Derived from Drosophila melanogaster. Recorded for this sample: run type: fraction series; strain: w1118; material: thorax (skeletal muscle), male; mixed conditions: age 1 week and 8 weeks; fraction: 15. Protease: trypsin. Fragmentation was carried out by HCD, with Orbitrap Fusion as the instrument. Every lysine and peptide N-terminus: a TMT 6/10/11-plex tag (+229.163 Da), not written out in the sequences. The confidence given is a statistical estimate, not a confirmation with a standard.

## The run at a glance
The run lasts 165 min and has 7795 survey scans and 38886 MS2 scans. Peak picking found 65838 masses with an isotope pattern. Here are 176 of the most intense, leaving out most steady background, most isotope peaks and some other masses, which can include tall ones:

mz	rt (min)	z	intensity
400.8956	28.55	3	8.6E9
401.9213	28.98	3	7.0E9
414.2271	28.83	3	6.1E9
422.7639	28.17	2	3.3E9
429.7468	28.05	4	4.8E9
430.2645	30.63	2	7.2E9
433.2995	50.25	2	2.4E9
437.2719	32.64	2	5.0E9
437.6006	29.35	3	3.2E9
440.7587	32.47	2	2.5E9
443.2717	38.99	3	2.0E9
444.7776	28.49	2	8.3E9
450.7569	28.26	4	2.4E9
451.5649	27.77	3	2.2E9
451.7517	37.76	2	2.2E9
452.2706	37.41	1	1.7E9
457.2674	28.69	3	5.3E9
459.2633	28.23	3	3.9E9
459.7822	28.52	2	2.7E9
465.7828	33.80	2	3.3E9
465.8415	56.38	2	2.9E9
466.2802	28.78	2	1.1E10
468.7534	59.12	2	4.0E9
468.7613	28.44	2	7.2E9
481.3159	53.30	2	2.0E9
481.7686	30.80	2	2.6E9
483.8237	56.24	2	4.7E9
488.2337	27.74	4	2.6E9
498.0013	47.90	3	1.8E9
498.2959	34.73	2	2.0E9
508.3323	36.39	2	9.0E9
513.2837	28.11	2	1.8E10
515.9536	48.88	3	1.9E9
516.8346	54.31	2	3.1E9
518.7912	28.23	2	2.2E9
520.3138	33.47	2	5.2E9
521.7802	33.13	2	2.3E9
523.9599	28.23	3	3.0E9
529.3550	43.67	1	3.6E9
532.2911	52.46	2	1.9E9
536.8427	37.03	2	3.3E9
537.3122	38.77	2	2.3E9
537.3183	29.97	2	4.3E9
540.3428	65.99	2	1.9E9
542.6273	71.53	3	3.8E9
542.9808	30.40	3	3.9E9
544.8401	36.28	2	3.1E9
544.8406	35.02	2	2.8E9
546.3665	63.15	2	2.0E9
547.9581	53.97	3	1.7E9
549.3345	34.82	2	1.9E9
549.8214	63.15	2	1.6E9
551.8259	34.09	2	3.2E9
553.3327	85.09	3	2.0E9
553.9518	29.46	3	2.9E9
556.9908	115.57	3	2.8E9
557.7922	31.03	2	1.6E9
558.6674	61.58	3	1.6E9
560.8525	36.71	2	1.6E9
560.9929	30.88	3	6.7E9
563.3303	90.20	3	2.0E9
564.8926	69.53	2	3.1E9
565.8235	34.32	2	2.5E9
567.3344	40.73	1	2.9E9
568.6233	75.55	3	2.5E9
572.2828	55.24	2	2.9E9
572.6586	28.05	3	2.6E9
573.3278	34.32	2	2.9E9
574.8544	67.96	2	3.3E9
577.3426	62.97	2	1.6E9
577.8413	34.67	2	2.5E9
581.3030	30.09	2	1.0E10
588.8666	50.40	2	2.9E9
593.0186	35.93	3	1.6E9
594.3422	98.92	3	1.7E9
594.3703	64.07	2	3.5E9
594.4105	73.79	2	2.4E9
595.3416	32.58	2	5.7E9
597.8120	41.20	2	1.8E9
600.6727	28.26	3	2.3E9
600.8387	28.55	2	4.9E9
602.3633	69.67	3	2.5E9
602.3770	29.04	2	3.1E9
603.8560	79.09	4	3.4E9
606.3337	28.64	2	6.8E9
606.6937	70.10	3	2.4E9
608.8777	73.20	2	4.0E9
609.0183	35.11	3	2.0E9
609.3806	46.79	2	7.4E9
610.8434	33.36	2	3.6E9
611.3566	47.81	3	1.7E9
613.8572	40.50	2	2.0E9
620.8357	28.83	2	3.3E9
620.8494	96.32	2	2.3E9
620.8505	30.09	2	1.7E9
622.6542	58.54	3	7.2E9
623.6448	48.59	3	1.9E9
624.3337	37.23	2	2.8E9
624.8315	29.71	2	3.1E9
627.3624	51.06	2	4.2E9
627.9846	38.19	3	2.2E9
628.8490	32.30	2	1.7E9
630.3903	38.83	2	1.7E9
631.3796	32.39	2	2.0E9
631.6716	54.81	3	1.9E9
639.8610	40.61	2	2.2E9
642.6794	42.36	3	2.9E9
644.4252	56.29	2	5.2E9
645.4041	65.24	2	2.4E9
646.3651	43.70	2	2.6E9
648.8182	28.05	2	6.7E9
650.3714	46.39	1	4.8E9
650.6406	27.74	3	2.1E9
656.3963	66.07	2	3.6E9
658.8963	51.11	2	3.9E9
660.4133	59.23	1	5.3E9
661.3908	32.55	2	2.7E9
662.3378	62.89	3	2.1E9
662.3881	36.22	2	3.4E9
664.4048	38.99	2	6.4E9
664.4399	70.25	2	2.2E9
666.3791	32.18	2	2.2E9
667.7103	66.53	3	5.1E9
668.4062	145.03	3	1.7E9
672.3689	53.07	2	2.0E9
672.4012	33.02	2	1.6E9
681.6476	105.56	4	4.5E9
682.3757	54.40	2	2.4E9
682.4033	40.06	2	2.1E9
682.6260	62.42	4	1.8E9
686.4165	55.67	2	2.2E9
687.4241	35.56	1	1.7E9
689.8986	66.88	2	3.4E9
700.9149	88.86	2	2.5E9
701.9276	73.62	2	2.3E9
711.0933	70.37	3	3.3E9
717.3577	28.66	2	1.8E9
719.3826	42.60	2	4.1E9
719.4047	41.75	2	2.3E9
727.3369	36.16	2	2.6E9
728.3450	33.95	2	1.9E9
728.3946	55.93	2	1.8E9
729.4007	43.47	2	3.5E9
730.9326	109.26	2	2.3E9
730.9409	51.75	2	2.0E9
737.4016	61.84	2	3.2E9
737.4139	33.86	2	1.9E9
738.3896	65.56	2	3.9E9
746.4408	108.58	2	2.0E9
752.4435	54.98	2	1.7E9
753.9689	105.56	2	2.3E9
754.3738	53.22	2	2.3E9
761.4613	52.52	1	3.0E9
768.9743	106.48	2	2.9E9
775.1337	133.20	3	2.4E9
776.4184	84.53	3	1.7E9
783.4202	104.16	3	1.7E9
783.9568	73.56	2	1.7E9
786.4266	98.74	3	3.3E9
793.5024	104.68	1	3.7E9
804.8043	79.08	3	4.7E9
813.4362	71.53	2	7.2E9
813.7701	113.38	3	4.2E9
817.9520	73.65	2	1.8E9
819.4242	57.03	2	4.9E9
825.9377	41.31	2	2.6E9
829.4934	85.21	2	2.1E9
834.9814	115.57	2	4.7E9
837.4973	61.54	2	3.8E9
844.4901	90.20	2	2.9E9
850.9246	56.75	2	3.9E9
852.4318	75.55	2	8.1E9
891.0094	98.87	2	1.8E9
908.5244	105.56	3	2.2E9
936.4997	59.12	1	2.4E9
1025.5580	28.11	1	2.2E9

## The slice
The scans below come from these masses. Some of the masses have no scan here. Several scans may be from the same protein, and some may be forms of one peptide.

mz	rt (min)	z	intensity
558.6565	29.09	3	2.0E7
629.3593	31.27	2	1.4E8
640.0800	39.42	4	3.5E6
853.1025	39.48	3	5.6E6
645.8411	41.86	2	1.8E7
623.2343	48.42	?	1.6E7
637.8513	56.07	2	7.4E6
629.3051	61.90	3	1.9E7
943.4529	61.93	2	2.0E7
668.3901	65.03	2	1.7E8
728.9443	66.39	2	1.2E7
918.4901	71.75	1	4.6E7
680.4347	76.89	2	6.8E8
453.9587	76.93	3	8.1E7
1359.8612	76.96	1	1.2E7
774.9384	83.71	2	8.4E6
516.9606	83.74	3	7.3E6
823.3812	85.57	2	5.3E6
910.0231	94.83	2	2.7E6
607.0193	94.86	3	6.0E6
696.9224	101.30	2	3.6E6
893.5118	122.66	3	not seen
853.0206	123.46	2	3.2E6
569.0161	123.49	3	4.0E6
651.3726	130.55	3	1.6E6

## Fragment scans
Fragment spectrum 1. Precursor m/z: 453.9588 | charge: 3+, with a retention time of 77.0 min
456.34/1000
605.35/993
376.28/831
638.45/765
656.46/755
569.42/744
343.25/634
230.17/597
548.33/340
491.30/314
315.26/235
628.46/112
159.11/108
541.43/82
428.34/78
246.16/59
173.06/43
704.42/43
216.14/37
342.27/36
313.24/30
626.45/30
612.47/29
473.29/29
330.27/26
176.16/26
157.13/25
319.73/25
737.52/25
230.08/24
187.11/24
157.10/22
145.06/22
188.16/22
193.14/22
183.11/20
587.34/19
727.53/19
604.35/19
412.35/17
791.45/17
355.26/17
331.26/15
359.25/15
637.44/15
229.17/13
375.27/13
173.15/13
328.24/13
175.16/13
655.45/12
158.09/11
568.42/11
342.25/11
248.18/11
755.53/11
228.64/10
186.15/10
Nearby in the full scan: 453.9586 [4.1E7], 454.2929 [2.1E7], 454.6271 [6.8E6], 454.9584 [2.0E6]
Marked peaks: 145.06 [internal-GD-CO] | 157.10 [internal-VG] | 159.11 [internal-SV-CO] | 173.06 [internal-GD] | 187.11 [internal-SV] | 230.08 [internal-GGD] | 230.17 [tag ion] | 246.16 [y2++] | 315.26 [a1] | 343.25 [b1] | 359.25 [y1-NH3] | 376.28 [y1] | 428.34 [a2] | 456.34 [b2] | 473.29 [y2-H2O] | 491.30 [y2] | 541.43 [a3] | 548.33 [y3] | 569.42 [b3] | 587.34 [y4-H2O] | 605.35 [y4] | 628.46 [a4] | 638.45 [b4-H2O] | 656.46 [b4] | 704.42 [y5] | 727.53 [a5] | 737.52 [b5-H2O] | 755.53 [b5] | 791.45 [y6]
Peptide call: ILLSVGGDK
Reliability: 99%
Protein: Imaginal disk growth factor 6 (Idgf6, Q23997)

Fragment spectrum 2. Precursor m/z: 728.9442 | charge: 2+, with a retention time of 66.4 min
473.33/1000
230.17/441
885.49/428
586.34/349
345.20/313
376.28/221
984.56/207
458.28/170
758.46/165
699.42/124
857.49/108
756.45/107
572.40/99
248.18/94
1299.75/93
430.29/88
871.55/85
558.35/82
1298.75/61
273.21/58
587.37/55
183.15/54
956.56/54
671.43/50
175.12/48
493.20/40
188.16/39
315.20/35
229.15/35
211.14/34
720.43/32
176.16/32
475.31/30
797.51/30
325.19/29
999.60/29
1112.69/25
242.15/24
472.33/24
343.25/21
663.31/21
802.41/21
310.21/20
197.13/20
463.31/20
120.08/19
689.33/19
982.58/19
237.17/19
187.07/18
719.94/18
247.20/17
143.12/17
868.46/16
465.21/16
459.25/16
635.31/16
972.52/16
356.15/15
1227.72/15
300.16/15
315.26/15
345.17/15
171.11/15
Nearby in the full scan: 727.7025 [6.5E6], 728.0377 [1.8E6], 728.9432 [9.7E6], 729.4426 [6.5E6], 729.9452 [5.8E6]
Marked peaks: 143.12 [internal-LG-CO] | 171.11 [internal-LG] | 187.07 [internal-GE] | 197.13 [internal-VP] | 230.17 [tag ion] | 242.15 [internal-LQ] | 300.16 [internal-LGE] | 345.20 [b1] | 376.28 [y1] | 430.29 [a2] | 458.28 [b2] | 473.33 [y2] | 558.35 [a3] | 572.40 [y3] | 586.34 [b3] | 671.43 [a4] | 699.42 [b4] | 719.94 [parent-H2O++] | 720.43 [parent-NH3++] | 756.45 [b5] | 758.46 [y5] | 857.49 [a6] | 868.46 [b6-NH3] | 871.55 [y6] | 885.49 [b6] | 956.56 [a7] | 982.58 [y7-NH3] | 984.56 [b7] | 999.60 [y7] | 1112.69 [y8]
Peptide call: DLQLGEVPK
Reliability: 99%
Protein: SD08037p (CG5913, Q960C1)

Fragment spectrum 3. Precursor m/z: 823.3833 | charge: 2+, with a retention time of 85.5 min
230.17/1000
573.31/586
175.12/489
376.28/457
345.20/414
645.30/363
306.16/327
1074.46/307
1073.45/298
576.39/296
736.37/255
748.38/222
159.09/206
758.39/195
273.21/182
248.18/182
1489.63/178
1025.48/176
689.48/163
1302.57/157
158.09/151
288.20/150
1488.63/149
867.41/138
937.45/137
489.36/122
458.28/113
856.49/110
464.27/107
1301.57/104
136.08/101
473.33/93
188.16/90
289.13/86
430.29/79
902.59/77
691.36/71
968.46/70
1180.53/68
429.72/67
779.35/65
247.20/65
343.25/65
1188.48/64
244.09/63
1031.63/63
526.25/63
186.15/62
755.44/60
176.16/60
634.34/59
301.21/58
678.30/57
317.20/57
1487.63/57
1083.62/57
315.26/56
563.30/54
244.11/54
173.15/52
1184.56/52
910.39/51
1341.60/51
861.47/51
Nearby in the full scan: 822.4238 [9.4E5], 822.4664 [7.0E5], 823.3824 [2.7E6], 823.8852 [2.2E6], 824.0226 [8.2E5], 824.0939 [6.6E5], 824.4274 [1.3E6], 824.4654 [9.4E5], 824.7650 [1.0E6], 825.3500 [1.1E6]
Marked peaks: 136.08 [imm. Y] | 158.09 [y1-NH3] | 159.09 [imm. W] | 175.12 [y1] | 230.17 [tag ion] | 289.13 [y2-NH3] | 306.16 [y2] | 317.20 [a1] | 345.20 [b1] | 430.29 [a2] | 458.28 [b2] | 573.31 [b3] | 678.30 [y5] | 736.37 [b4] | 779.35 [y6] | 867.41 [b5] | 910.39 [y7] | 968.46 [b6] | 1025.48 [b7] | 1073.45 [y8] | 1074.46 [y8 isotope] | 1188.48 [y9] | 1301.57 [y10] | 1302.57 [y10 isotope]
Peptide call: DLDYMTGWEMR
Reliability: 99%
Protein: LP10114p (CG18858-RA, C3KGK6)

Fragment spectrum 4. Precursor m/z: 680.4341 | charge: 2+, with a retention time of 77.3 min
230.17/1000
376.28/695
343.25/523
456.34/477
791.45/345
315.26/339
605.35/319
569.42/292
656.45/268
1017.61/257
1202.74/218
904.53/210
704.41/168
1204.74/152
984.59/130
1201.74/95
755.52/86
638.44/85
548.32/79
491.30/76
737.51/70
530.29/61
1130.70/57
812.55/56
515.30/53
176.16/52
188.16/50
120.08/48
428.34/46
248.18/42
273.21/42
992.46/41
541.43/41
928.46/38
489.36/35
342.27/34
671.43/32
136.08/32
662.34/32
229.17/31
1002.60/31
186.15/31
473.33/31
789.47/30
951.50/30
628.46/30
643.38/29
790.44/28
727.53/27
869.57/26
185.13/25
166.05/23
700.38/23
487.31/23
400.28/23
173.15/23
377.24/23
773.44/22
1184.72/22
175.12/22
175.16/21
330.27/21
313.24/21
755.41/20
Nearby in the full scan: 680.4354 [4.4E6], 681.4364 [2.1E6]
The same neutral mass as scan 1, in a different charge state and at about the same time. Recurring here: scan 1's b4, b5, y1, y2, y3, y4, y5 and y6.
Marked peaks: 230.17 [tag ion] | 315.26 [a1] | 343.25 [b1] | 376.28 [y1] | 428.34 [a2] | 456.34 [b2] | 491.30 [y2] | 541.43 [a3] | 548.32 [y3] | 569.42 [b3] | 605.35 [y4] | 628.46 [a4] | 638.44 [b4-H2O] | 656.45 [b4] | 671.43 [parent-H2O++] | 704.41 [y5] | 727.53 [a5] | 737.51 [b5-H2O] | 755.52 [b5] | 773.44 [y6-H2O] | 791.45 [y6] | 812.55 [b6] | 869.57 [b7] | 904.53 [y7] | 984.59 [b8] | 1017.61 [y8]
Peptide call: ILLSVGGDK
Reliability: 99%
Protein: Imaginal disk growth factor 6 (Idgf6, Q23997)

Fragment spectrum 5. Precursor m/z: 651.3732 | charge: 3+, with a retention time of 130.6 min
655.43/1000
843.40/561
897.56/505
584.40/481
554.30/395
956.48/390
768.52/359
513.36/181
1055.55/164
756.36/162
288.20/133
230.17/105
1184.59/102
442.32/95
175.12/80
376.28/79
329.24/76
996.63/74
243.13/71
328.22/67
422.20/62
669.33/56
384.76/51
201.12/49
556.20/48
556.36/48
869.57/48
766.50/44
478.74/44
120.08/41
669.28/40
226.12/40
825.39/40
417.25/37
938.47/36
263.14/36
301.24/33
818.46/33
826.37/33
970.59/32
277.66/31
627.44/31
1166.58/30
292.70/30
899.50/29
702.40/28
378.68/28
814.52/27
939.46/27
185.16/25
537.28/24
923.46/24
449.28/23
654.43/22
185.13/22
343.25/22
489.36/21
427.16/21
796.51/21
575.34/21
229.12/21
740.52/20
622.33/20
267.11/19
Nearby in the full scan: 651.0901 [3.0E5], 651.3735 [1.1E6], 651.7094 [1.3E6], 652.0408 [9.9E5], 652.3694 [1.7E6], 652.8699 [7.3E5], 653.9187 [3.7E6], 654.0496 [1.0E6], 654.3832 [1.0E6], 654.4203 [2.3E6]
Marked peaks: 175.12 [y1] | 185.13 [internal-IA] | 201.12 [internal-LS] | 229.12 [internal-EV] | 230.17 [tag ion] | 243.13 [internal-LE] | 267.11 [internal-HE] | 277.66 [y4++] | 288.20 [y2] | 301.24 [a1] | 329.24 [b1] | 378.68 [y6++] | 417.25 [y3] | 422.20 [y7++] | 427.16 [internal-SSDH] | 442.32 [b2] | 478.74 [y8++] | 513.36 [b3] | 537.28 [y4-NH3] | 554.30 [y4] | 584.40 [b4] | 627.44 [a5] | 655.43 [b5] | 669.33 [y5] | 740.52 [a6] | 756.36 [y6] | 768.52 [b6] | 825.39 [y7-H2O] | 826.37 [y7-NH3] | 843.40 [y7] | 869.57 [a7] | 897.56 [b7] | 938.47 [y8-H2O] | 939.46 [y8-NH3] | 956.48 [y8] | 996.63 [b8] | 1055.55 [y9] | 1166.58 [y10-H2O] | 1184.59 [y10]
Peptide call: VIAAALEVLSSDHELR
Reliability: 99%
Protein: Probable proline--tRNA ligase, mitochondrial (ProRS-m, Q86P96)

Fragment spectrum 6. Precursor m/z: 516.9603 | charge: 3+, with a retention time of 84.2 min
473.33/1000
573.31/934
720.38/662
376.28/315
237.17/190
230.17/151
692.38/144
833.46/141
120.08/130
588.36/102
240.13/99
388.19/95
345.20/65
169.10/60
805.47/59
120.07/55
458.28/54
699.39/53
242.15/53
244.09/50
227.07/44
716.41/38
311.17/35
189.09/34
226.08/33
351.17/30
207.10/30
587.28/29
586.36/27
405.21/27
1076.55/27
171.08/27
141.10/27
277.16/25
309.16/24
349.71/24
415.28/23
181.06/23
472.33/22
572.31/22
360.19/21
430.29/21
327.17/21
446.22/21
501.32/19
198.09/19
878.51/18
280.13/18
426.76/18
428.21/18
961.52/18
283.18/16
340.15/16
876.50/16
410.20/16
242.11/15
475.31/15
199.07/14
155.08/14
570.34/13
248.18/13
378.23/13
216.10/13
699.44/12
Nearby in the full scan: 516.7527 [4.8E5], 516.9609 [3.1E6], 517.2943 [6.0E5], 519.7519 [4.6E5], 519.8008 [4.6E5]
Marked peaks: 120.08 [imm. F] | 216.10 [internal-QD-CO] | 230.17 [tag ion] | 237.17 [y2++] | 242.15 [internal-LQ] | 244.09 [internal-QD] | 345.20 [b1] | 349.71 [y4-H2O++] | 376.28 [y1] | 430.29 [a2] | 458.28 [b2] | 473.33 [y2] | 570.34 [y3-H2O] | 573.31 [b3] | 588.36 [y3] | 692.38 [a4] | 699.39 [y4-NH3] | 716.41 [y4] | 720.38 [b4] | 805.47 [a5] | 833.46 [b5] | 961.52 [b6] | 1076.55 [b7]
Peptide call: DLDFLQDPK
Reliability: 99%
Protein: GEO10172p1 (mRpS18C, Q9VA81)

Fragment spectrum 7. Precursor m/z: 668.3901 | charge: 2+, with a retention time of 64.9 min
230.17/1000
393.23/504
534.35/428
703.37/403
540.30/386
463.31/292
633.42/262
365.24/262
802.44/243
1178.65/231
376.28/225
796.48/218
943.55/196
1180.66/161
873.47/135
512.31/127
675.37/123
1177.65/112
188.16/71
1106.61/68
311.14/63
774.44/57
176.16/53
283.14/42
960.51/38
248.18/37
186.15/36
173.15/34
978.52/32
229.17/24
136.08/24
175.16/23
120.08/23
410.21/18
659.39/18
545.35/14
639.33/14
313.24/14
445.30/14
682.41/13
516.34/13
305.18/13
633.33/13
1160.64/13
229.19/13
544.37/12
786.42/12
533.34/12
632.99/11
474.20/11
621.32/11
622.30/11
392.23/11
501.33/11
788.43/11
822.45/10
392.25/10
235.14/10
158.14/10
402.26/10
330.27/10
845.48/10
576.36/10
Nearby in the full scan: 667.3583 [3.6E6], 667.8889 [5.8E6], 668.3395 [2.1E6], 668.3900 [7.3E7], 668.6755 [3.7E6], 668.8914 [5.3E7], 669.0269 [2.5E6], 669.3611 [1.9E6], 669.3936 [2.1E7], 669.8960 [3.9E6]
Marked peaks: 120.08 [imm. F] | 136.08 [imm. Y] | 230.17 [tag ion] | 283.14 [internal-FY-CO] | 311.14 [internal-FY] | 365.24 [a1] | 376.28 [y1] | 393.23 [b1] | 410.21 [internal-FYV] | 445.30 [y2-H2O] | 463.31 [y2] | 512.31 [a2] | 516.34 [y3-H2O] | 534.35 [y3] | 540.30 [b2] | 633.42 [y4] | 659.39 [parent-H2O++] | 675.37 [a3] | 703.37 [b3] | 774.44 [a4] | 796.48 [y5] | 802.44 [b4] | 845.48 [a5] | 873.47 [b5] | 943.55 [y6] | 960.51 [b6]
Peptide call: YFYVASK
Reliability: 99%
Protein: Dual specificity protein phosphatase (MKP-like, X2JEB8)

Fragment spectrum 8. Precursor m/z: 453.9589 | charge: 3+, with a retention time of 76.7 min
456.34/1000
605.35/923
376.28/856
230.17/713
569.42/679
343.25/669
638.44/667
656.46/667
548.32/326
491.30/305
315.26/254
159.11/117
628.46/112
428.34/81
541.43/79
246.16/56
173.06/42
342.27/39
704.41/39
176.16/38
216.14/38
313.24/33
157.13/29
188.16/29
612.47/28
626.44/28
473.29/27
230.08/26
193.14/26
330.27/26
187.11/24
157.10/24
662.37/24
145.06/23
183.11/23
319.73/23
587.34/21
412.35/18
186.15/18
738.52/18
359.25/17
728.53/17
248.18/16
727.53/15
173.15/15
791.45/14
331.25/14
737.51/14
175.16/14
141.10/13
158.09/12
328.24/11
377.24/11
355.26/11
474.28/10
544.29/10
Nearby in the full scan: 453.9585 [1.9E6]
The same precursor as scan 1 and at about the same time. Shared peaks include that scan's b4, y1, y2, y2++, y3, y4, y5 and y6.
Marked peaks: 145.06 [internal-GD-CO] | 157.10 [internal-VG] | 159.11 [internal-SV-CO] | 173.06 [internal-GD] | 187.11 [internal-SV] | 230.08 [internal-GGD] | 230.17 [tag ion] | 246.16 [y2++] | 315.26 [a1] | 343.25 [b1] | 359.25 [y1-NH3] | 376.28 [y1] | 428.34 [a2] | 456.34 [b2] | 473.29 [y2-H2O] | 474.28 [y2-NH3] | 491.30 [y2] | 541.43 [a3] | 548.32 [y3] | 569.42 [b3] | 587.34 [y4-H2O] | 605.35 [y4] | 628.46 [a4] | 638.44 [b4-H2O] | 656.46 [b4] | 704.41 [y5] | 737.51 [b5-H2O] | 791.45 [y6]
Peptide call: ILLSVGGDK
Reliability: 99%
Protein: Imaginal disk growth factor 6 (Idgf6, Q23997)

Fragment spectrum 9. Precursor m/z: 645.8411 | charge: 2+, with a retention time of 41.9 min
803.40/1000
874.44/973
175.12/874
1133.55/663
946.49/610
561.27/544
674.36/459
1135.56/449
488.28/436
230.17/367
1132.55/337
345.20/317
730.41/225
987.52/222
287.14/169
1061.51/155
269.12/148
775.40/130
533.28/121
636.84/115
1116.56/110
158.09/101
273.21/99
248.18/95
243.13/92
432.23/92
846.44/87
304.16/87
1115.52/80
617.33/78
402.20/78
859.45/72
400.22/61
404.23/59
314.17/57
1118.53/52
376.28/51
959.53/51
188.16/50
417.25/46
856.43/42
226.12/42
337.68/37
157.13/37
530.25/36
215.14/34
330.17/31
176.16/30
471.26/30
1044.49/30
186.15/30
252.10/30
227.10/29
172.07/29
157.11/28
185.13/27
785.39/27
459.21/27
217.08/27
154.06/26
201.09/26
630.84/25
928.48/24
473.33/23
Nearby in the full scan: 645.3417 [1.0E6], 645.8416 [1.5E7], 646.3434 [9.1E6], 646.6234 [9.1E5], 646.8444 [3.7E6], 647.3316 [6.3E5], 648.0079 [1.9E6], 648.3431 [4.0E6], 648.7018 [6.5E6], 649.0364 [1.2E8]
Marked peaks: 157.11 [y1-H2O] | 157.13 [internal-AL-CO] | 158.09 [y1-NH3] | 175.12 [y1] | 185.13 [internal-AL] | 201.09 [internal-EA] | 215.14 [internal-EL-CO] | 217.08 [internal-SE] | 230.17 [tag ion] | 243.13 [internal-EL] | 287.14 [y2-NH3] | 304.16 [y2] | 314.17 [internal-LEA] | 330.17 [internal-SEL] | 345.20 [b1] | 400.22 [y3-NH3] | 404.23 [a2] | 417.25 [y3] | 432.23 [b2] | 459.21 [internal-SELE] | 471.26 [y4-NH3] | 488.28 [y4] | 533.28 [a3] | 561.27 [b3] | 617.33 [y5] | 636.84 [parent-H2O++] | 674.36 [b4] | 730.41 [y6] | 775.40 [a5] | 785.39 [b5-H2O] | 803.40 [b5] | 846.44 [a6] | 856.43 [b6-H2O] | 859.45 [y7] | 874.44 [b6] | 928.48 [y8-H2O] | 946.49 [y8] | 959.53 [a7] | 987.52 [b7] | 1116.56 [b8]
Peptide call: DSELEALER
Reliability: 85%
Runners-up: DSELEAIER (confidence 10%)
Protein: SD17431p (CG15609-RE, D0IQI2)

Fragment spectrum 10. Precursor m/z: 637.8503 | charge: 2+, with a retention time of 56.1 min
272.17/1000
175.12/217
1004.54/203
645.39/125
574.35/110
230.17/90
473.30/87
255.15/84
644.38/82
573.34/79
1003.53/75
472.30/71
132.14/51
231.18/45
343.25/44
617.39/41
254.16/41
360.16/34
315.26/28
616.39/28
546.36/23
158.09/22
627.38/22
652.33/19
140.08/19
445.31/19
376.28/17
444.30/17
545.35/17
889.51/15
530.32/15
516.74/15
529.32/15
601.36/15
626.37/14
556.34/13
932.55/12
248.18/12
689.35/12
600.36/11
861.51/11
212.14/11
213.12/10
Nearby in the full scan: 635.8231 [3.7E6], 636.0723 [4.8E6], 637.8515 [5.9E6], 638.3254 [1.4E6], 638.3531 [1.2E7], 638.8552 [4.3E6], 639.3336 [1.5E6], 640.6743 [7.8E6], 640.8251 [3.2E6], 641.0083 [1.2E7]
Marked peaks: 158.09 [y1-NH3] | 175.12 [y1] | 230.17 [tag ion] | 254.16 [y2-H2O] | 255.15 [y2-NH3] | 272.17 [y2] | 315.26 [a1] | 343.25 [b1] | 360.16 [internal-PFD] | 444.30 [a2] | 472.30 [b2] | 545.35 [a3] | 573.34 [b3] | 616.39 [a4] | 626.37 [b4-H2O] | 644.38 [b4] | 1003.53 [b7]
Peptide call: LETAPFDPR
Reliability: 99%
Protein: Cytochrome c oxidase subunit 6B1 (CG14235-RA, C1C592)

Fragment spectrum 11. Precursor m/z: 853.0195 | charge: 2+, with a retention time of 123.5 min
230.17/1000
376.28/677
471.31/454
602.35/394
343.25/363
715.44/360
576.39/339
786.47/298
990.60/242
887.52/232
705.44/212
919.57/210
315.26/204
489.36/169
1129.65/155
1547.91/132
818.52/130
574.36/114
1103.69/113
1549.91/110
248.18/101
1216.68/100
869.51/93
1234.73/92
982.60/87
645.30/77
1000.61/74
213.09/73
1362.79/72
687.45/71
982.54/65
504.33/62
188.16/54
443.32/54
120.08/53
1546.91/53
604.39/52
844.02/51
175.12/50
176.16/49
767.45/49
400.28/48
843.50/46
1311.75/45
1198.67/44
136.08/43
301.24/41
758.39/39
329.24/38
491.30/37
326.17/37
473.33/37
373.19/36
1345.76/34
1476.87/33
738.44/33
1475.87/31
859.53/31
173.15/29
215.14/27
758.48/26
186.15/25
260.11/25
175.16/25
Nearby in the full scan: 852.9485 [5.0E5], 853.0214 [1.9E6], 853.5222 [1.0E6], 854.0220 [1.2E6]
Marked peaks: 215.14 [internal-TI] | 230.17 [tag ion] | 260.11 [internal-QM] | 315.26 [a1] | 343.25 [b1] | 373.19 [internal-QML] | 376.28 [y1] | 443.32 [a2] | 471.31 [b2] | 489.36 [y2] | 574.36 [a3] | 576.39 [y3] | 602.35 [b3] | 687.45 [a4] | 705.44 [y4] | 715.44 [b4] | 758.48 [a5] | 786.47 [b5] | 818.52 [y5] | 844.02 [parent-H2O++] | 859.53 [a6] | 869.51 [b6-H2O] | 887.52 [b6] | 919.57 [y6] | 982.60 [b7-H2O] | 990.60 [y7] | 1000.61 [b7] | 1103.69 [y8] | 1129.65 [b8] | 1198.67 [b9-H2O] | 1216.68 [b9] | 1234.73 [y9] | 1311.75 [b10-H2O] | 1345.76 [y10-NH3] | 1362.79 [y10]
Peptide call: LQMLATIESIK
Reliability: 99%
Protein: HMG-coA reductase degradation 3, isoform A (Hrd3, Q9V415)

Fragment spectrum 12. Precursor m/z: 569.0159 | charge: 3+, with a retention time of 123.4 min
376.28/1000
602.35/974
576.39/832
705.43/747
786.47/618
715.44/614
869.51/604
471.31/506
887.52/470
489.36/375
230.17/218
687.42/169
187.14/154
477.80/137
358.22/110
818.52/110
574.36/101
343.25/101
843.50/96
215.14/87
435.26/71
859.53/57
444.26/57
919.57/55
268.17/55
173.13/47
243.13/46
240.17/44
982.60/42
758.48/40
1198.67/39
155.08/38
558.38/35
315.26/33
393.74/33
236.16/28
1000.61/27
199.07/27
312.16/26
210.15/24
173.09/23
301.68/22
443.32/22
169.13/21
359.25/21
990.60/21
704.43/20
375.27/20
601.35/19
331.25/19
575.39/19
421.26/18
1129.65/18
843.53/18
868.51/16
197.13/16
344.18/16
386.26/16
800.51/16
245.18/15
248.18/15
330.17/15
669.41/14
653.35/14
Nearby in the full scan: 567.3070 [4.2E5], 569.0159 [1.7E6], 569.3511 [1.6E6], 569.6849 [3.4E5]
Same neutral mass as scan 11, in a different charge state and at about the same time. Shared peaks include that scan's b8, y1, y2, y3, y4, y5, y6 and y7.
Marked peaks: 155.08 [internal-AT-H2O] | 173.09 [internal-AT] | 187.14 [internal-TI-CO] | 197.13 [internal-TI-H2O] | 215.14 [internal-TI] | 230.17 [tag ion] | 243.13 [internal-IE] | 245.18 [y2++] | 312.16 [internal-IES-H2O] | 315.26 [a1] | 330.17 [internal-IES] | 343.25 [b1] | 344.18 [internal-TIE] | 359.25 [y1-NH3] | 376.28 [y1] | 443.32 [a2] | 471.31 [b2] | 489.36 [y2] | 558.38 [y3-H2O] | 574.36 [a3] | 576.39 [y3] | 602.35 [b3] | 687.42 [y4-H2O] | 705.43 [y4] | 715.44 [b4] | 758.48 [a5] | 786.47 [b5] | 800.51 [y5-H2O] | 818.52 [y5] | 859.53 [a6] | 869.51 [b6-H2O] | 887.52 [b6] | 919.57 [y6] | 982.60 [b7-H2O] | 990.60 [y7] | 1000.61 [b7] | 1129.65 [b8] | 1198.67 [b9-H2O]
Peptide call: LQMLATIESIK
Reliability: 99%
Protein: HMG-coA reductase degradation 3, isoform A (Hrd3, Q9V415)

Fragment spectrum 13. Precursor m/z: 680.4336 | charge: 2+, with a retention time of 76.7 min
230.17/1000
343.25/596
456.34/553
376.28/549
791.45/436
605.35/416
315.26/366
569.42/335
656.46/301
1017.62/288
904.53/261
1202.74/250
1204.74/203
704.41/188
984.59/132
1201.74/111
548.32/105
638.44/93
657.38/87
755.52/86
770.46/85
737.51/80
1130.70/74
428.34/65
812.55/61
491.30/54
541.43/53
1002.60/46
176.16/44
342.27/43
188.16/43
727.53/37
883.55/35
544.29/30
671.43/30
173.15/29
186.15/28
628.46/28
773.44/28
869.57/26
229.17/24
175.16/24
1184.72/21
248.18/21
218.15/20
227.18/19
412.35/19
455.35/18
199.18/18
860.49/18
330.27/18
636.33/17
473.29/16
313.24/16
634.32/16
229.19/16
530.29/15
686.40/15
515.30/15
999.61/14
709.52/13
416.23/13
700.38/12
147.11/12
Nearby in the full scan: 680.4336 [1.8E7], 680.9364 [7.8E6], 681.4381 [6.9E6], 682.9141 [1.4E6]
The same precursor as scan 4. Recurring here: scan 4's y1, y2, y3, y4, y5, y6, y7 and y8.
Marked peaks: 199.18 [internal-LL-CO] | 227.18 [internal-LL] | 230.17 [tag ion] | 315.26 [a1] | 343.25 [b1] | 376.28 [y1] | 428.34 [a2] | 456.34 [b2] | 473.29 [y2-H2O] | 491.30 [y2] | 541.43 [a3] | 548.32 [y3] | 569.42 [b3] | 605.35 [y4] | 628.46 [a4] | 638.44 [b4-H2O] | 656.46 [b4] | 671.43 [parent-H2O++] | 686.40 [y5-H2O] | 704.41 [y5] | 727.53 [a5] | 737.51 [b5-H2O] | 755.52 [b5] | 773.44 [y6-H2O] | 791.45 [y6] | 812.55 [b6] | 869.57 [b7] | 904.53 [y7] | 984.59 [b8] | 999.61 [y8-H2O] | 1017.62 [y8]
Peptide call: ILLSVGGDK
Reliability: 99%
Protein: Imaginal disk growth factor 6 (Idgf6, Q23997)

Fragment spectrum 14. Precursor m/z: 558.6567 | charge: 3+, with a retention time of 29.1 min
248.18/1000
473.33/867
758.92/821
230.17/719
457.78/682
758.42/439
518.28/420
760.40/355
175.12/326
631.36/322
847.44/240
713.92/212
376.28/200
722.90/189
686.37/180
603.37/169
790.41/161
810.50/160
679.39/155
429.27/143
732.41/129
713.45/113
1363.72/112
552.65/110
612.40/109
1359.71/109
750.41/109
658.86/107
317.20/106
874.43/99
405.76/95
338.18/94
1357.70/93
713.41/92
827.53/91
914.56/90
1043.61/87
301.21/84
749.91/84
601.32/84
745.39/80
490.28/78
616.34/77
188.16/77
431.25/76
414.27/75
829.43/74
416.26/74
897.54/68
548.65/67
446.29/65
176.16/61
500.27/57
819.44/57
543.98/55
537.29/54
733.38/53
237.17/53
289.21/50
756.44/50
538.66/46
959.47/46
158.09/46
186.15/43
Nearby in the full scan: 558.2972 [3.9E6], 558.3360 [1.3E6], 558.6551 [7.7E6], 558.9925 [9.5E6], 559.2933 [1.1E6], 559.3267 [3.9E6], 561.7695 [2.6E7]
Marked peaks: 230.17 [tag ion] | 237.17 [y2++] | 289.21 [a1] | 317.20 [b1] | 376.28 [y1] | 405.76 [y5-NH3++] | 414.27 [y5++] | 431.25 [b3] | 457.78 [y6++] | 473.33 [y2] | 490.28 [a4] | 500.27 [b4-H2O] | 518.28 [b4] | 552.65 [parent-H2O+++] | 601.32 [b10++] | 603.37 [a5] | 612.40 [y3-NH3] | 631.36 [b5] | 679.39 [y11++] | 713.45 [y4-NH3] | 732.41 [a6] | 760.40 [b6] | 810.50 [y5-NH3] | 819.44 [a7] | 827.53 [y5] | 829.43 [b7-H2O] | 847.44 [b7] | 897.54 [y6-NH3] | 914.56 [y6] | 1043.61 [y7]
Peptide call: SGGSIESPTRPK
Reliability: 99%
Protein: SD17431p (CG15609-RE, D0IQI2)

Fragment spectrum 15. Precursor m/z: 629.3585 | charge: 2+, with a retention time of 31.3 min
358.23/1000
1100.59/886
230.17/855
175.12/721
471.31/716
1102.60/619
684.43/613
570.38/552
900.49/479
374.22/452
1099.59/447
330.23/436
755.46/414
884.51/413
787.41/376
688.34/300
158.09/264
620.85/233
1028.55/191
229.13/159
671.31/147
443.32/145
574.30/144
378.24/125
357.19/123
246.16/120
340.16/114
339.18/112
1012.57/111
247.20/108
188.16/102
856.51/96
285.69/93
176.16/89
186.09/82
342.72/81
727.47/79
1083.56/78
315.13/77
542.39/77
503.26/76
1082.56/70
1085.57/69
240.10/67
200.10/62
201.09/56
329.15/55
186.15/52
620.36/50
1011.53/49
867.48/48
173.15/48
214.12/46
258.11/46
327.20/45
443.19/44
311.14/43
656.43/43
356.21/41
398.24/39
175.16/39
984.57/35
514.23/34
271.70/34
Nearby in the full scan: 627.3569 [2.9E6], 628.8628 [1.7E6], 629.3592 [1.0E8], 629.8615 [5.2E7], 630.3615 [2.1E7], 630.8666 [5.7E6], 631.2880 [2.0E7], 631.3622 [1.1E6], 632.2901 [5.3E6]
Marked peaks: 158.09 [y1-NH3] | 175.12 [y1] | 186.09 [internal-NA] | 200.10 [internal-QA] | 201.09 [internal-AE] | 214.12 [internal-VN] | 229.13 [y2-NH3] | 230.17 [tag ion] | 240.10 [internal-EQ-H2O] | 246.16 [y2] | 258.11 [internal-EQ] | 311.14 [internal-AEQ-H2O] | 315.13 [internal-NAE] | 327.20 [internal-LVN] | 329.15 [internal-AEQ] | 330.23 [a1] | 356.21 [y3-H2O] | 357.19 [y3-NH3] | 358.23 [b1] | 374.22 [y3] | 398.24 [internal-LVNA] | 443.19 [internal-NAEQ] | 443.32 [a2] | 471.31 [b2] | 503.26 [y4] | 542.39 [a3] | 570.38 [b3] | 574.30 [y5] | 620.36 [parent-H2O++] | 620.85 [parent-NH3++] | 656.43 [a4] | 671.31 [y6-NH3] | 684.43 [b4] | 688.34 [y6] | 727.47 [a5] | 755.46 [b5] | 787.41 [y7] | 856.51 [a6] | 867.48 [b6-NH3] | 884.51 [b6] | 900.49 [y8] | 984.57 [a7] | 1012.57 [b7]
Peptide call: QLVNAEQAR
Reliability: 99%
Protein: LD25575p (P58IPK, Q9VHA8)

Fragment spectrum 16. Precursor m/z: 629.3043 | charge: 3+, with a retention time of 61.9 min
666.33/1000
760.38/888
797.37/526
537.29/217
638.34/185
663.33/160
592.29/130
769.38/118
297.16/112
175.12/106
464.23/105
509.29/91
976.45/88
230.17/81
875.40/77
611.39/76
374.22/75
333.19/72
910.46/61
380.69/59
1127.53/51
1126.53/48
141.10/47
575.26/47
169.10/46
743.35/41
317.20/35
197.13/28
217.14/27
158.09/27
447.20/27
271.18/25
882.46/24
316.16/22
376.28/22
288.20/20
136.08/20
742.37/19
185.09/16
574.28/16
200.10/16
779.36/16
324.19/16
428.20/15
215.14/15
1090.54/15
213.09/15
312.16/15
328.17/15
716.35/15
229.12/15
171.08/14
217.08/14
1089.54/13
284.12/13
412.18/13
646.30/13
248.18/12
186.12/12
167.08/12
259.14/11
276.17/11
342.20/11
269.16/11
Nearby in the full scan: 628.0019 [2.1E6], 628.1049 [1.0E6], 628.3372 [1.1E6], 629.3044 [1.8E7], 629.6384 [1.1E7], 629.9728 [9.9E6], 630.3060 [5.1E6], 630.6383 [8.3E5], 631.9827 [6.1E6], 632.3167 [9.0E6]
Marked peaks: 136.08 [imm. Y] | 141.10 [internal-PA-CO] | 158.09 [y1-NH3] | 169.10 [internal-PA] | 175.12 [y1] | 185.09 [internal-DP-CO] | 197.13 [internal-LT-H2O] | 200.10 [internal-AQ] | 213.09 [internal-DP] | 215.14 [internal-LT] | 217.08 [internal-TD] | 230.17 [tag ion] | 259.14 [y2-NH3] | 276.17 [y2] | 284.12 [internal-DPA] | 297.16 [internal-PAQ] | 316.16 [y3-NH3] | 317.20 [b1] | 333.19 [y3] | 374.22 [b2] | 380.69 [y7++] | 412.18 [internal-DPAQ] | 428.20 [internal-PAQM] | 447.20 [y4-NH3] | 464.23 [y4] | 509.29 [a3] | 537.29 [b3] | 574.28 [y5-H2O] | 575.26 [y5-NH3] | 592.29 [y5] | 638.34 [a4] | 646.30 [y6-NH3] | 663.33 [y6] | 666.33 [b4] | 742.37 [y7-H2O] | 743.35 [y7-NH3] | 760.38 [y7] | 769.38 [a5] | 779.36 [b5-H2O] | 797.37 [b5] | 875.40 [y8] | 882.46 [a6] | 910.46 [b6] | 976.45 [y9] | 1089.54 [y10] | 1090.54 [y10 isotope] | 1126.53 [b8] | 1127.53 [b8 isotope]
Peptide call: SGYEMLTDPAQMGTR
Reliability: 99%
Protein: Protein arginine methyltransferase NDUFAF7 homolog, mitochondrial (CG17726, Q9VGR2)

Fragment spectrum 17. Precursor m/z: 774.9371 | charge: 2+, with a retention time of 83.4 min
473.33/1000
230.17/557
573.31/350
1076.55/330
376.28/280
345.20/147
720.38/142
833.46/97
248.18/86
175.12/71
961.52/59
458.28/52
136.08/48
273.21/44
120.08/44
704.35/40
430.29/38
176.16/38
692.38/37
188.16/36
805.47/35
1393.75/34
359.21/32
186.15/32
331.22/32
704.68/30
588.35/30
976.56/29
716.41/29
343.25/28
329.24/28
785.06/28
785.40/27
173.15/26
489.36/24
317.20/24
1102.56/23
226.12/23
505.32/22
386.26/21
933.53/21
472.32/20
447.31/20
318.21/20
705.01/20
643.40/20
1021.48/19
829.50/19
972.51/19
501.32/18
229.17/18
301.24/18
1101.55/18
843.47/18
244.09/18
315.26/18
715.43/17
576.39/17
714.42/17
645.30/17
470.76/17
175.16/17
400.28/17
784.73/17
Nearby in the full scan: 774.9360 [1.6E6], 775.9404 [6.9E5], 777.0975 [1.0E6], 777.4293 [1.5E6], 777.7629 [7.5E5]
Same neutral mass as scan 6, at another charge. The peaks in common include scan 6's b4, b5, b6, b7, y1, y2, y3 and y4.
Marked peaks: 120.08 [imm. F] | 230.17 [tag ion] | 244.09 [internal-QD] | 317.20 [a1] | 345.20 [b1] | 376.28 [y1] | 430.29 [a2] | 458.28 [b2] | 473.33 [y2] | 573.31 [b3] | 588.35 [y3] | 692.38 [a4] | 716.41 [y4] | 720.38 [b4] | 805.47 [a5] | 829.50 [y5] | 833.46 [b5] | 933.53 [a6] | 961.52 [b6] | 976.56 [y6] | 1076.55 [b7]
Peptide call: DLDFLQDPK
Reliability: 99%
Protein: GEO10172p1 (mRpS18C, Q9VA81)

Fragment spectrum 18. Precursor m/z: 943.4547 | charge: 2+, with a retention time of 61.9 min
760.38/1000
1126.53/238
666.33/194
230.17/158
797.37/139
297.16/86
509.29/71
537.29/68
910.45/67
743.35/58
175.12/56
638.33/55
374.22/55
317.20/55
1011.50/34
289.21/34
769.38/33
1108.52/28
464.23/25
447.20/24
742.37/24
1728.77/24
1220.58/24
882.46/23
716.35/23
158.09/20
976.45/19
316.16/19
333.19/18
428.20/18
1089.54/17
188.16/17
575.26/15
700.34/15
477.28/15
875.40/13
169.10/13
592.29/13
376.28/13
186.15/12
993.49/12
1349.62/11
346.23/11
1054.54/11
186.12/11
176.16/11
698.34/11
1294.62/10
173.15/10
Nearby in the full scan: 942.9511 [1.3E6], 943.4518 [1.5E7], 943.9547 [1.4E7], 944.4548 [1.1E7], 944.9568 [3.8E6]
The same neutral mass as scan 16, at another charge and at about the same time. Shared peaks include that scan's y1, y3, y4, y5, y7, y8, y9 and y10.
Marked peaks: 158.09 [y1-NH3] | 169.10 [internal-PA] | 175.12 [y1] | 230.17 [tag ion] | 289.21 [a1] | 297.16 [internal-PAQ] | 316.16 [y3-NH3] | 317.20 [b1] | 333.19 [y3] | 346.23 [a2] | 374.22 [b2] | 428.20 [internal-PAQM] | 447.20 [y4-NH3] | 464.23 [y4] | 509.29 [a3] | 537.29 [b3] | 575.26 [y5-NH3] | 592.29 [y5] | 638.33 [a4] | 666.33 [b4] | 742.37 [y7-H2O] | 743.35 [y7-NH3] | 760.38 [y7] | 769.38 [a5] | 797.37 [b5] | 875.40 [y8] | 882.46 [a6] | 910.45 [b6] | 976.45 [y9] | 993.49 [b7-H2O] | 1011.50 [b7] | 1089.54 [y10] | 1108.52 [b8-H2O] | 1126.53 [b8] | 1220.58 [y11] | 1294.62 [b10] | 1349.62 [y12]
Peptide call: SGYEMLTDPAQMGTR
Reliability: 99%
Protein: Protein arginine methyltransferase NDUFAF7 homolog, mitochondrial (CG17726, Q9VGR2)

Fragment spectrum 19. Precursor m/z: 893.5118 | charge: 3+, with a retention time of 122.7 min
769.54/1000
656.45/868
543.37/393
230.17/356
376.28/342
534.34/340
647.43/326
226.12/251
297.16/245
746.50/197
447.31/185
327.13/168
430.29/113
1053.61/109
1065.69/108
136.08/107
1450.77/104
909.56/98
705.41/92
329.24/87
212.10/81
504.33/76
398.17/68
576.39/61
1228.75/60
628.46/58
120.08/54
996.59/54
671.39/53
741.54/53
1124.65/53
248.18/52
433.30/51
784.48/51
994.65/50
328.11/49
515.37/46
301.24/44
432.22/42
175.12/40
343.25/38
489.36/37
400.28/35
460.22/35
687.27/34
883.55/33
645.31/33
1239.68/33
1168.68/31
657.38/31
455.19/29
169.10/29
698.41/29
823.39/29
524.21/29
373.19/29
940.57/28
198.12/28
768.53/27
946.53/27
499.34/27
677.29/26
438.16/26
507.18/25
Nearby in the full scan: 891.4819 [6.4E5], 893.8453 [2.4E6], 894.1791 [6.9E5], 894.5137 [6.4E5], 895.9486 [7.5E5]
Marked peaks: 136.08 [imm. Y] | 198.12 [internal-PQ-CO] | 212.10 [internal-PN] | 226.12 [internal-PQ] | 230.17 [tag ion] | 297.16 [internal-PQA] | 301.24 [a1] | 327.13 [internal-PND] | 329.24 [b1] | 376.28 [y1] | 398.17 [internal-PNDA] | 430.29 [b2] | 447.31 [y2] | 455.19 [internal-PNDAG] | 460.22 [internal-PQAY] | 515.37 [a3] | 534.34 [y3] | 543.37 [b3] | 628.46 [a4] | 647.43 [y4] | 656.45 [b4] | 741.54 [a5] | 746.50 [y5] | 769.54 [b5] | 909.56 [y6] | 994.65 [b7] | 996.59 [y7] | 1053.61 [y8] | 1065.69 [b8] | 1124.65 [y9] | 1228.75 [b9] | 1239.68 [y10] | 1450.77 [y12]
Peptide call: VTLIIPQAYPNDAGSYVLSAK
Reliability: 99%
Protein: Isoform B of Titin (sls, Q9I7U4-3) (or a close relative)

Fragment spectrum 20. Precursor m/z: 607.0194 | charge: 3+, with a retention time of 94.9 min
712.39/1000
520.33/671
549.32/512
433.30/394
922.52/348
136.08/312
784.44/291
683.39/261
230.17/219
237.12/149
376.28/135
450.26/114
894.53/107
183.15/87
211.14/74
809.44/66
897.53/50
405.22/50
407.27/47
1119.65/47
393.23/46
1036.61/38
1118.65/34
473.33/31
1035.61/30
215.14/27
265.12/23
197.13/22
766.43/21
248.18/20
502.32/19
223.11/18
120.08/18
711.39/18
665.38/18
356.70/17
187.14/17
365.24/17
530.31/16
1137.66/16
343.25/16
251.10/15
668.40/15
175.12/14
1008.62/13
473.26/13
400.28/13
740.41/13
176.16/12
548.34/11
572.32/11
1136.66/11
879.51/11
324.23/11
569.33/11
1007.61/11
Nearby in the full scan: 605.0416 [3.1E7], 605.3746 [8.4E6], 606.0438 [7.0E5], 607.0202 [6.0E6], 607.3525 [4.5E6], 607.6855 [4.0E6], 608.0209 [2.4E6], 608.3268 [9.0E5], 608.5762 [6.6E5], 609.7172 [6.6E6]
Marked peaks: 136.08 [imm. Y] | 183.15 [internal-PL-CO] | 187.14 [internal-IT-CO] | 197.13 [internal-IT-H2O] | 211.14 [internal-PL] | 215.14 [internal-IT] | 223.11 [internal-YS-CO] | 230.17 [tag ion] | 237.12 [internal-TY-CO] | 251.10 [internal-YS] | 265.12 [internal-TY] | 324.23 [internal-PLI] | 365.24 [a1] | 376.28 [y1] | 393.23 [b1] | 433.30 [y2] | 450.26 [b2] | 502.32 [y3-H2O] | 520.33 [y3] | 549.32 [b3] | 665.38 [y4-H2O] | 683.39 [y4] | 712.39 [b4] | 766.43 [y5-H2O] | 784.44 [y5] | 809.44 [b5] | 879.51 [y6-H2O] | 894.53 [a6] | 897.53 [y6] | 922.52 [b6] | 1007.61 [a7] | 1008.62 [a7 isotope] | 1035.61 [b7] | 1036.61 [b7 isotope] | 1118.65 [b8-H2O] | 1119.65 [b8-H2O isotope] | 1136.66 [b8]
Peptide call: YGVYPLITYSGK
Reliability: 99%
Protein: Nuclear receptor-binding protein homolog (Madm, Q9Y0Y6)

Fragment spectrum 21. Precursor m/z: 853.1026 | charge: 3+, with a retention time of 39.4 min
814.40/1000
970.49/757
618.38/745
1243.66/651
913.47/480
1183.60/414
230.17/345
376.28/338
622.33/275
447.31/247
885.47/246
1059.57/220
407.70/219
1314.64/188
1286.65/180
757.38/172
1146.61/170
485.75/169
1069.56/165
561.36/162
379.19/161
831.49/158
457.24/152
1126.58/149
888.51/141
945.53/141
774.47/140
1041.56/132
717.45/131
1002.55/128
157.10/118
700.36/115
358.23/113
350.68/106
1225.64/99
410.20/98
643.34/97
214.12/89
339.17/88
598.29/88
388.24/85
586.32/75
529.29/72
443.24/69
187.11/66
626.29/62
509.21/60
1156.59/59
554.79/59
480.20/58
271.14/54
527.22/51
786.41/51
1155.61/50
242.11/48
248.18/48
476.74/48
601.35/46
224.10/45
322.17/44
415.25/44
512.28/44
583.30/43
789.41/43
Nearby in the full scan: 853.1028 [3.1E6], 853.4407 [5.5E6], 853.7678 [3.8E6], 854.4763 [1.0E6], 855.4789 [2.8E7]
Marked peaks: 157.10 [internal-GV] | 214.12 [internal-GGV] | 224.10 [internal-PSG-H2O] | 230.17 [tag ion] | 242.11 [internal-PSG] | 271.14 [internal-VGN] | 358.23 [b1] | 376.28 [y1] | 415.25 [b2] | 447.31 [y2] | 529.29 [b4] | 561.36 [y3] | 586.32 [b5] | 601.35 [y4-NH3] | 618.38 [y4] | 622.33 [y13++] | 643.34 [b6] | 700.36 [b7] | 717.45 [y5] | 757.38 [b8] | 774.47 [y6] | 786.41 [a9] | 814.40 [b9] | 831.49 [y7] | 885.47 [a10] | 888.51 [y8] | 913.47 [b10] | 945.53 [y9] | 970.49 [b11] | 1002.55 [y10] | 1041.56 [a12] | 1059.57 [y11] | 1069.56 [b12] | 1126.58 [b13] | 1146.61 [y12] | 1155.61 [a14] | 1183.60 [b14] | 1243.66 [y13] | 1286.65 [a15] | 1314.64 [b15]
Peptide call: QGGGGGGGGVGVGGMPSGGGGGGVGNAK
Reliability: 99%
Protein: Discs overgrown protein kinase (dco, O76324)

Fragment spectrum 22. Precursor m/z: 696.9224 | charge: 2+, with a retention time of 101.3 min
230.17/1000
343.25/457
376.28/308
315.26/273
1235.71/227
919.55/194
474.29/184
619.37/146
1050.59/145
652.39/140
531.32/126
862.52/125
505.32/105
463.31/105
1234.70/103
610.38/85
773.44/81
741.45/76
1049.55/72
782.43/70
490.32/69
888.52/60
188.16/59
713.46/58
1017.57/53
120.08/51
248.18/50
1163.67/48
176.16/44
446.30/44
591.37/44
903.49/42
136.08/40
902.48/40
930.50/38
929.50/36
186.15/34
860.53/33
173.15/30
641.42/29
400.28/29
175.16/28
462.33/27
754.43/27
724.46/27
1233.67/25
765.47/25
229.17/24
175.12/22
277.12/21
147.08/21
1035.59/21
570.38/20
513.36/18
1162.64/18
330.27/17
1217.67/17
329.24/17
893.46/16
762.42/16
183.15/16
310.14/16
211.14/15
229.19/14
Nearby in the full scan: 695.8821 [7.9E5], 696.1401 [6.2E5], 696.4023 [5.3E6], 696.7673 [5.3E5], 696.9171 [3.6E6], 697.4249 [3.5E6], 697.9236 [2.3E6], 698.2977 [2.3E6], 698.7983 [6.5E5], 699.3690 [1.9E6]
Marked peaks: 120.08 [imm. F] | 183.15 [internal-PL-CO] | 211.14 [internal-PL] | 230.17 [tag ion] | 277.12 [internal-FE] | 315.26 [a1] | 343.25 [b1] | 376.28 [y1] | 446.30 [a2] | 474.29 [b2] | 505.32 [y2] | 531.32 [b3] | 652.39 [y3] | 713.46 [a5] | 741.45 [b5] | 765.47 [y4] | 860.53 [a6] | 862.52 [y5] | 888.52 [b6] | 919.55 [y6] | 1017.57 [b7] | 1050.59 [y7]
Peptide call: LMGPLFEK
Reliability: 99%
Protein: GH19585p (BcDNA:GH19585, Q7JWR4)
Likely interfering peptide: LFEYFSK, 2+, precursor 696.40. Ions: 463.31 [y2] | 490.32 [b2] | 610.38 [y3] | 619.37 [b3] | 773.44 [y4] | 782.43 [b4] | 902.48 [y5] | 929.50 [b5] | 1049.55 [y6]

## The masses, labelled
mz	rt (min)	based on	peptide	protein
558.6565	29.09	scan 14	SGGSIESPTRPK	SD17431p (D0IQI2)
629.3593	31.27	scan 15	QLVNAEQAR	P58IPK
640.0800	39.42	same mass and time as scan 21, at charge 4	QGGGGGGGGVGVGGMPSGGGGGGVGNAK	dco
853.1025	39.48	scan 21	QGGGGGGGGVGVGGMPSGGGGGGVGNAK	dco
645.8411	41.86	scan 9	DSELEALER	SD17431p (D0IQI2)
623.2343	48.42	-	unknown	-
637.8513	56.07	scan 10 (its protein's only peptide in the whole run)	LETAPFDPR	Cytochrome c oxidase subunit 6B1 (C1C592) (rests on one peptide)
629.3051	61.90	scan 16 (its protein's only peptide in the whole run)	SGYEMLTDPAQMGTR	CG17726 (rests on one peptide)
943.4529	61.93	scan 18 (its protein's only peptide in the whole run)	SGYEMLTDPAQMGTR	CG17726 (rests on one peptide)
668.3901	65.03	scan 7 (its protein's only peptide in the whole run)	YFYVASK	MKP-like (rests on one peptide)
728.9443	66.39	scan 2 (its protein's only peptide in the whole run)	DLQLGEVPK	SD08037p (Q960C1) (rests on one peptide)
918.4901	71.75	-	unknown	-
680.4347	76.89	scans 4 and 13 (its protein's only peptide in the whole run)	ILLSVGGDK	Idgf6 (rests on one peptide)
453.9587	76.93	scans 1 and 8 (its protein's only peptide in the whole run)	ILLSVGGDK	Idgf6 (rests on one peptide)
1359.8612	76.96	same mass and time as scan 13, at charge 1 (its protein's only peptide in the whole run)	ILLSVGGDK	Idgf6 (rests on one peptide)
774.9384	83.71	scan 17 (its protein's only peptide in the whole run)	DLDFLQDPK	mRpS18C (rests on one peptide)
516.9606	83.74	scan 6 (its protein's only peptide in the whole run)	DLDFLQDPK	mRpS18C (rests on one peptide)
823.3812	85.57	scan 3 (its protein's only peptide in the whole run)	DLDYMTGWEMR	LP10114p (C3KGK6) (rests on one peptide)
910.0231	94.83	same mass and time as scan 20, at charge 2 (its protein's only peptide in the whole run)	YGVYPLITYSGK	Madm (rests on one peptide)
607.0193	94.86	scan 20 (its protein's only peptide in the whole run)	YGVYPLITYSGK	Madm (rests on one peptide)
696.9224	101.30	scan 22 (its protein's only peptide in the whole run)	LMGPLFEK	GH19585p (Q7JWR4) (rests on one peptide)
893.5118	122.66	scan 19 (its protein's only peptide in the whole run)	VTLIIPQAYPNDAGSYVLSAK	sls (or a close relative) (rests on one peptide)
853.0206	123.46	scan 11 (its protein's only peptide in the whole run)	LQMLATIESIK	Hrd3 (rests on one peptide)
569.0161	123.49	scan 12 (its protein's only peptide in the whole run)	LQMLATIESIK	Hrd3 (rests on one peptide)
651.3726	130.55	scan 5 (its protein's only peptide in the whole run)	VIAAALEVLSSDHELR	ProRS-m (rests on one peptide)

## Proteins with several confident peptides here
- Scans 9 and 14: 2 peptides of SD17431p (CG15609-RE, D0IQI2). These scans cover residues 250-261 and 327-335 of its 481 residues.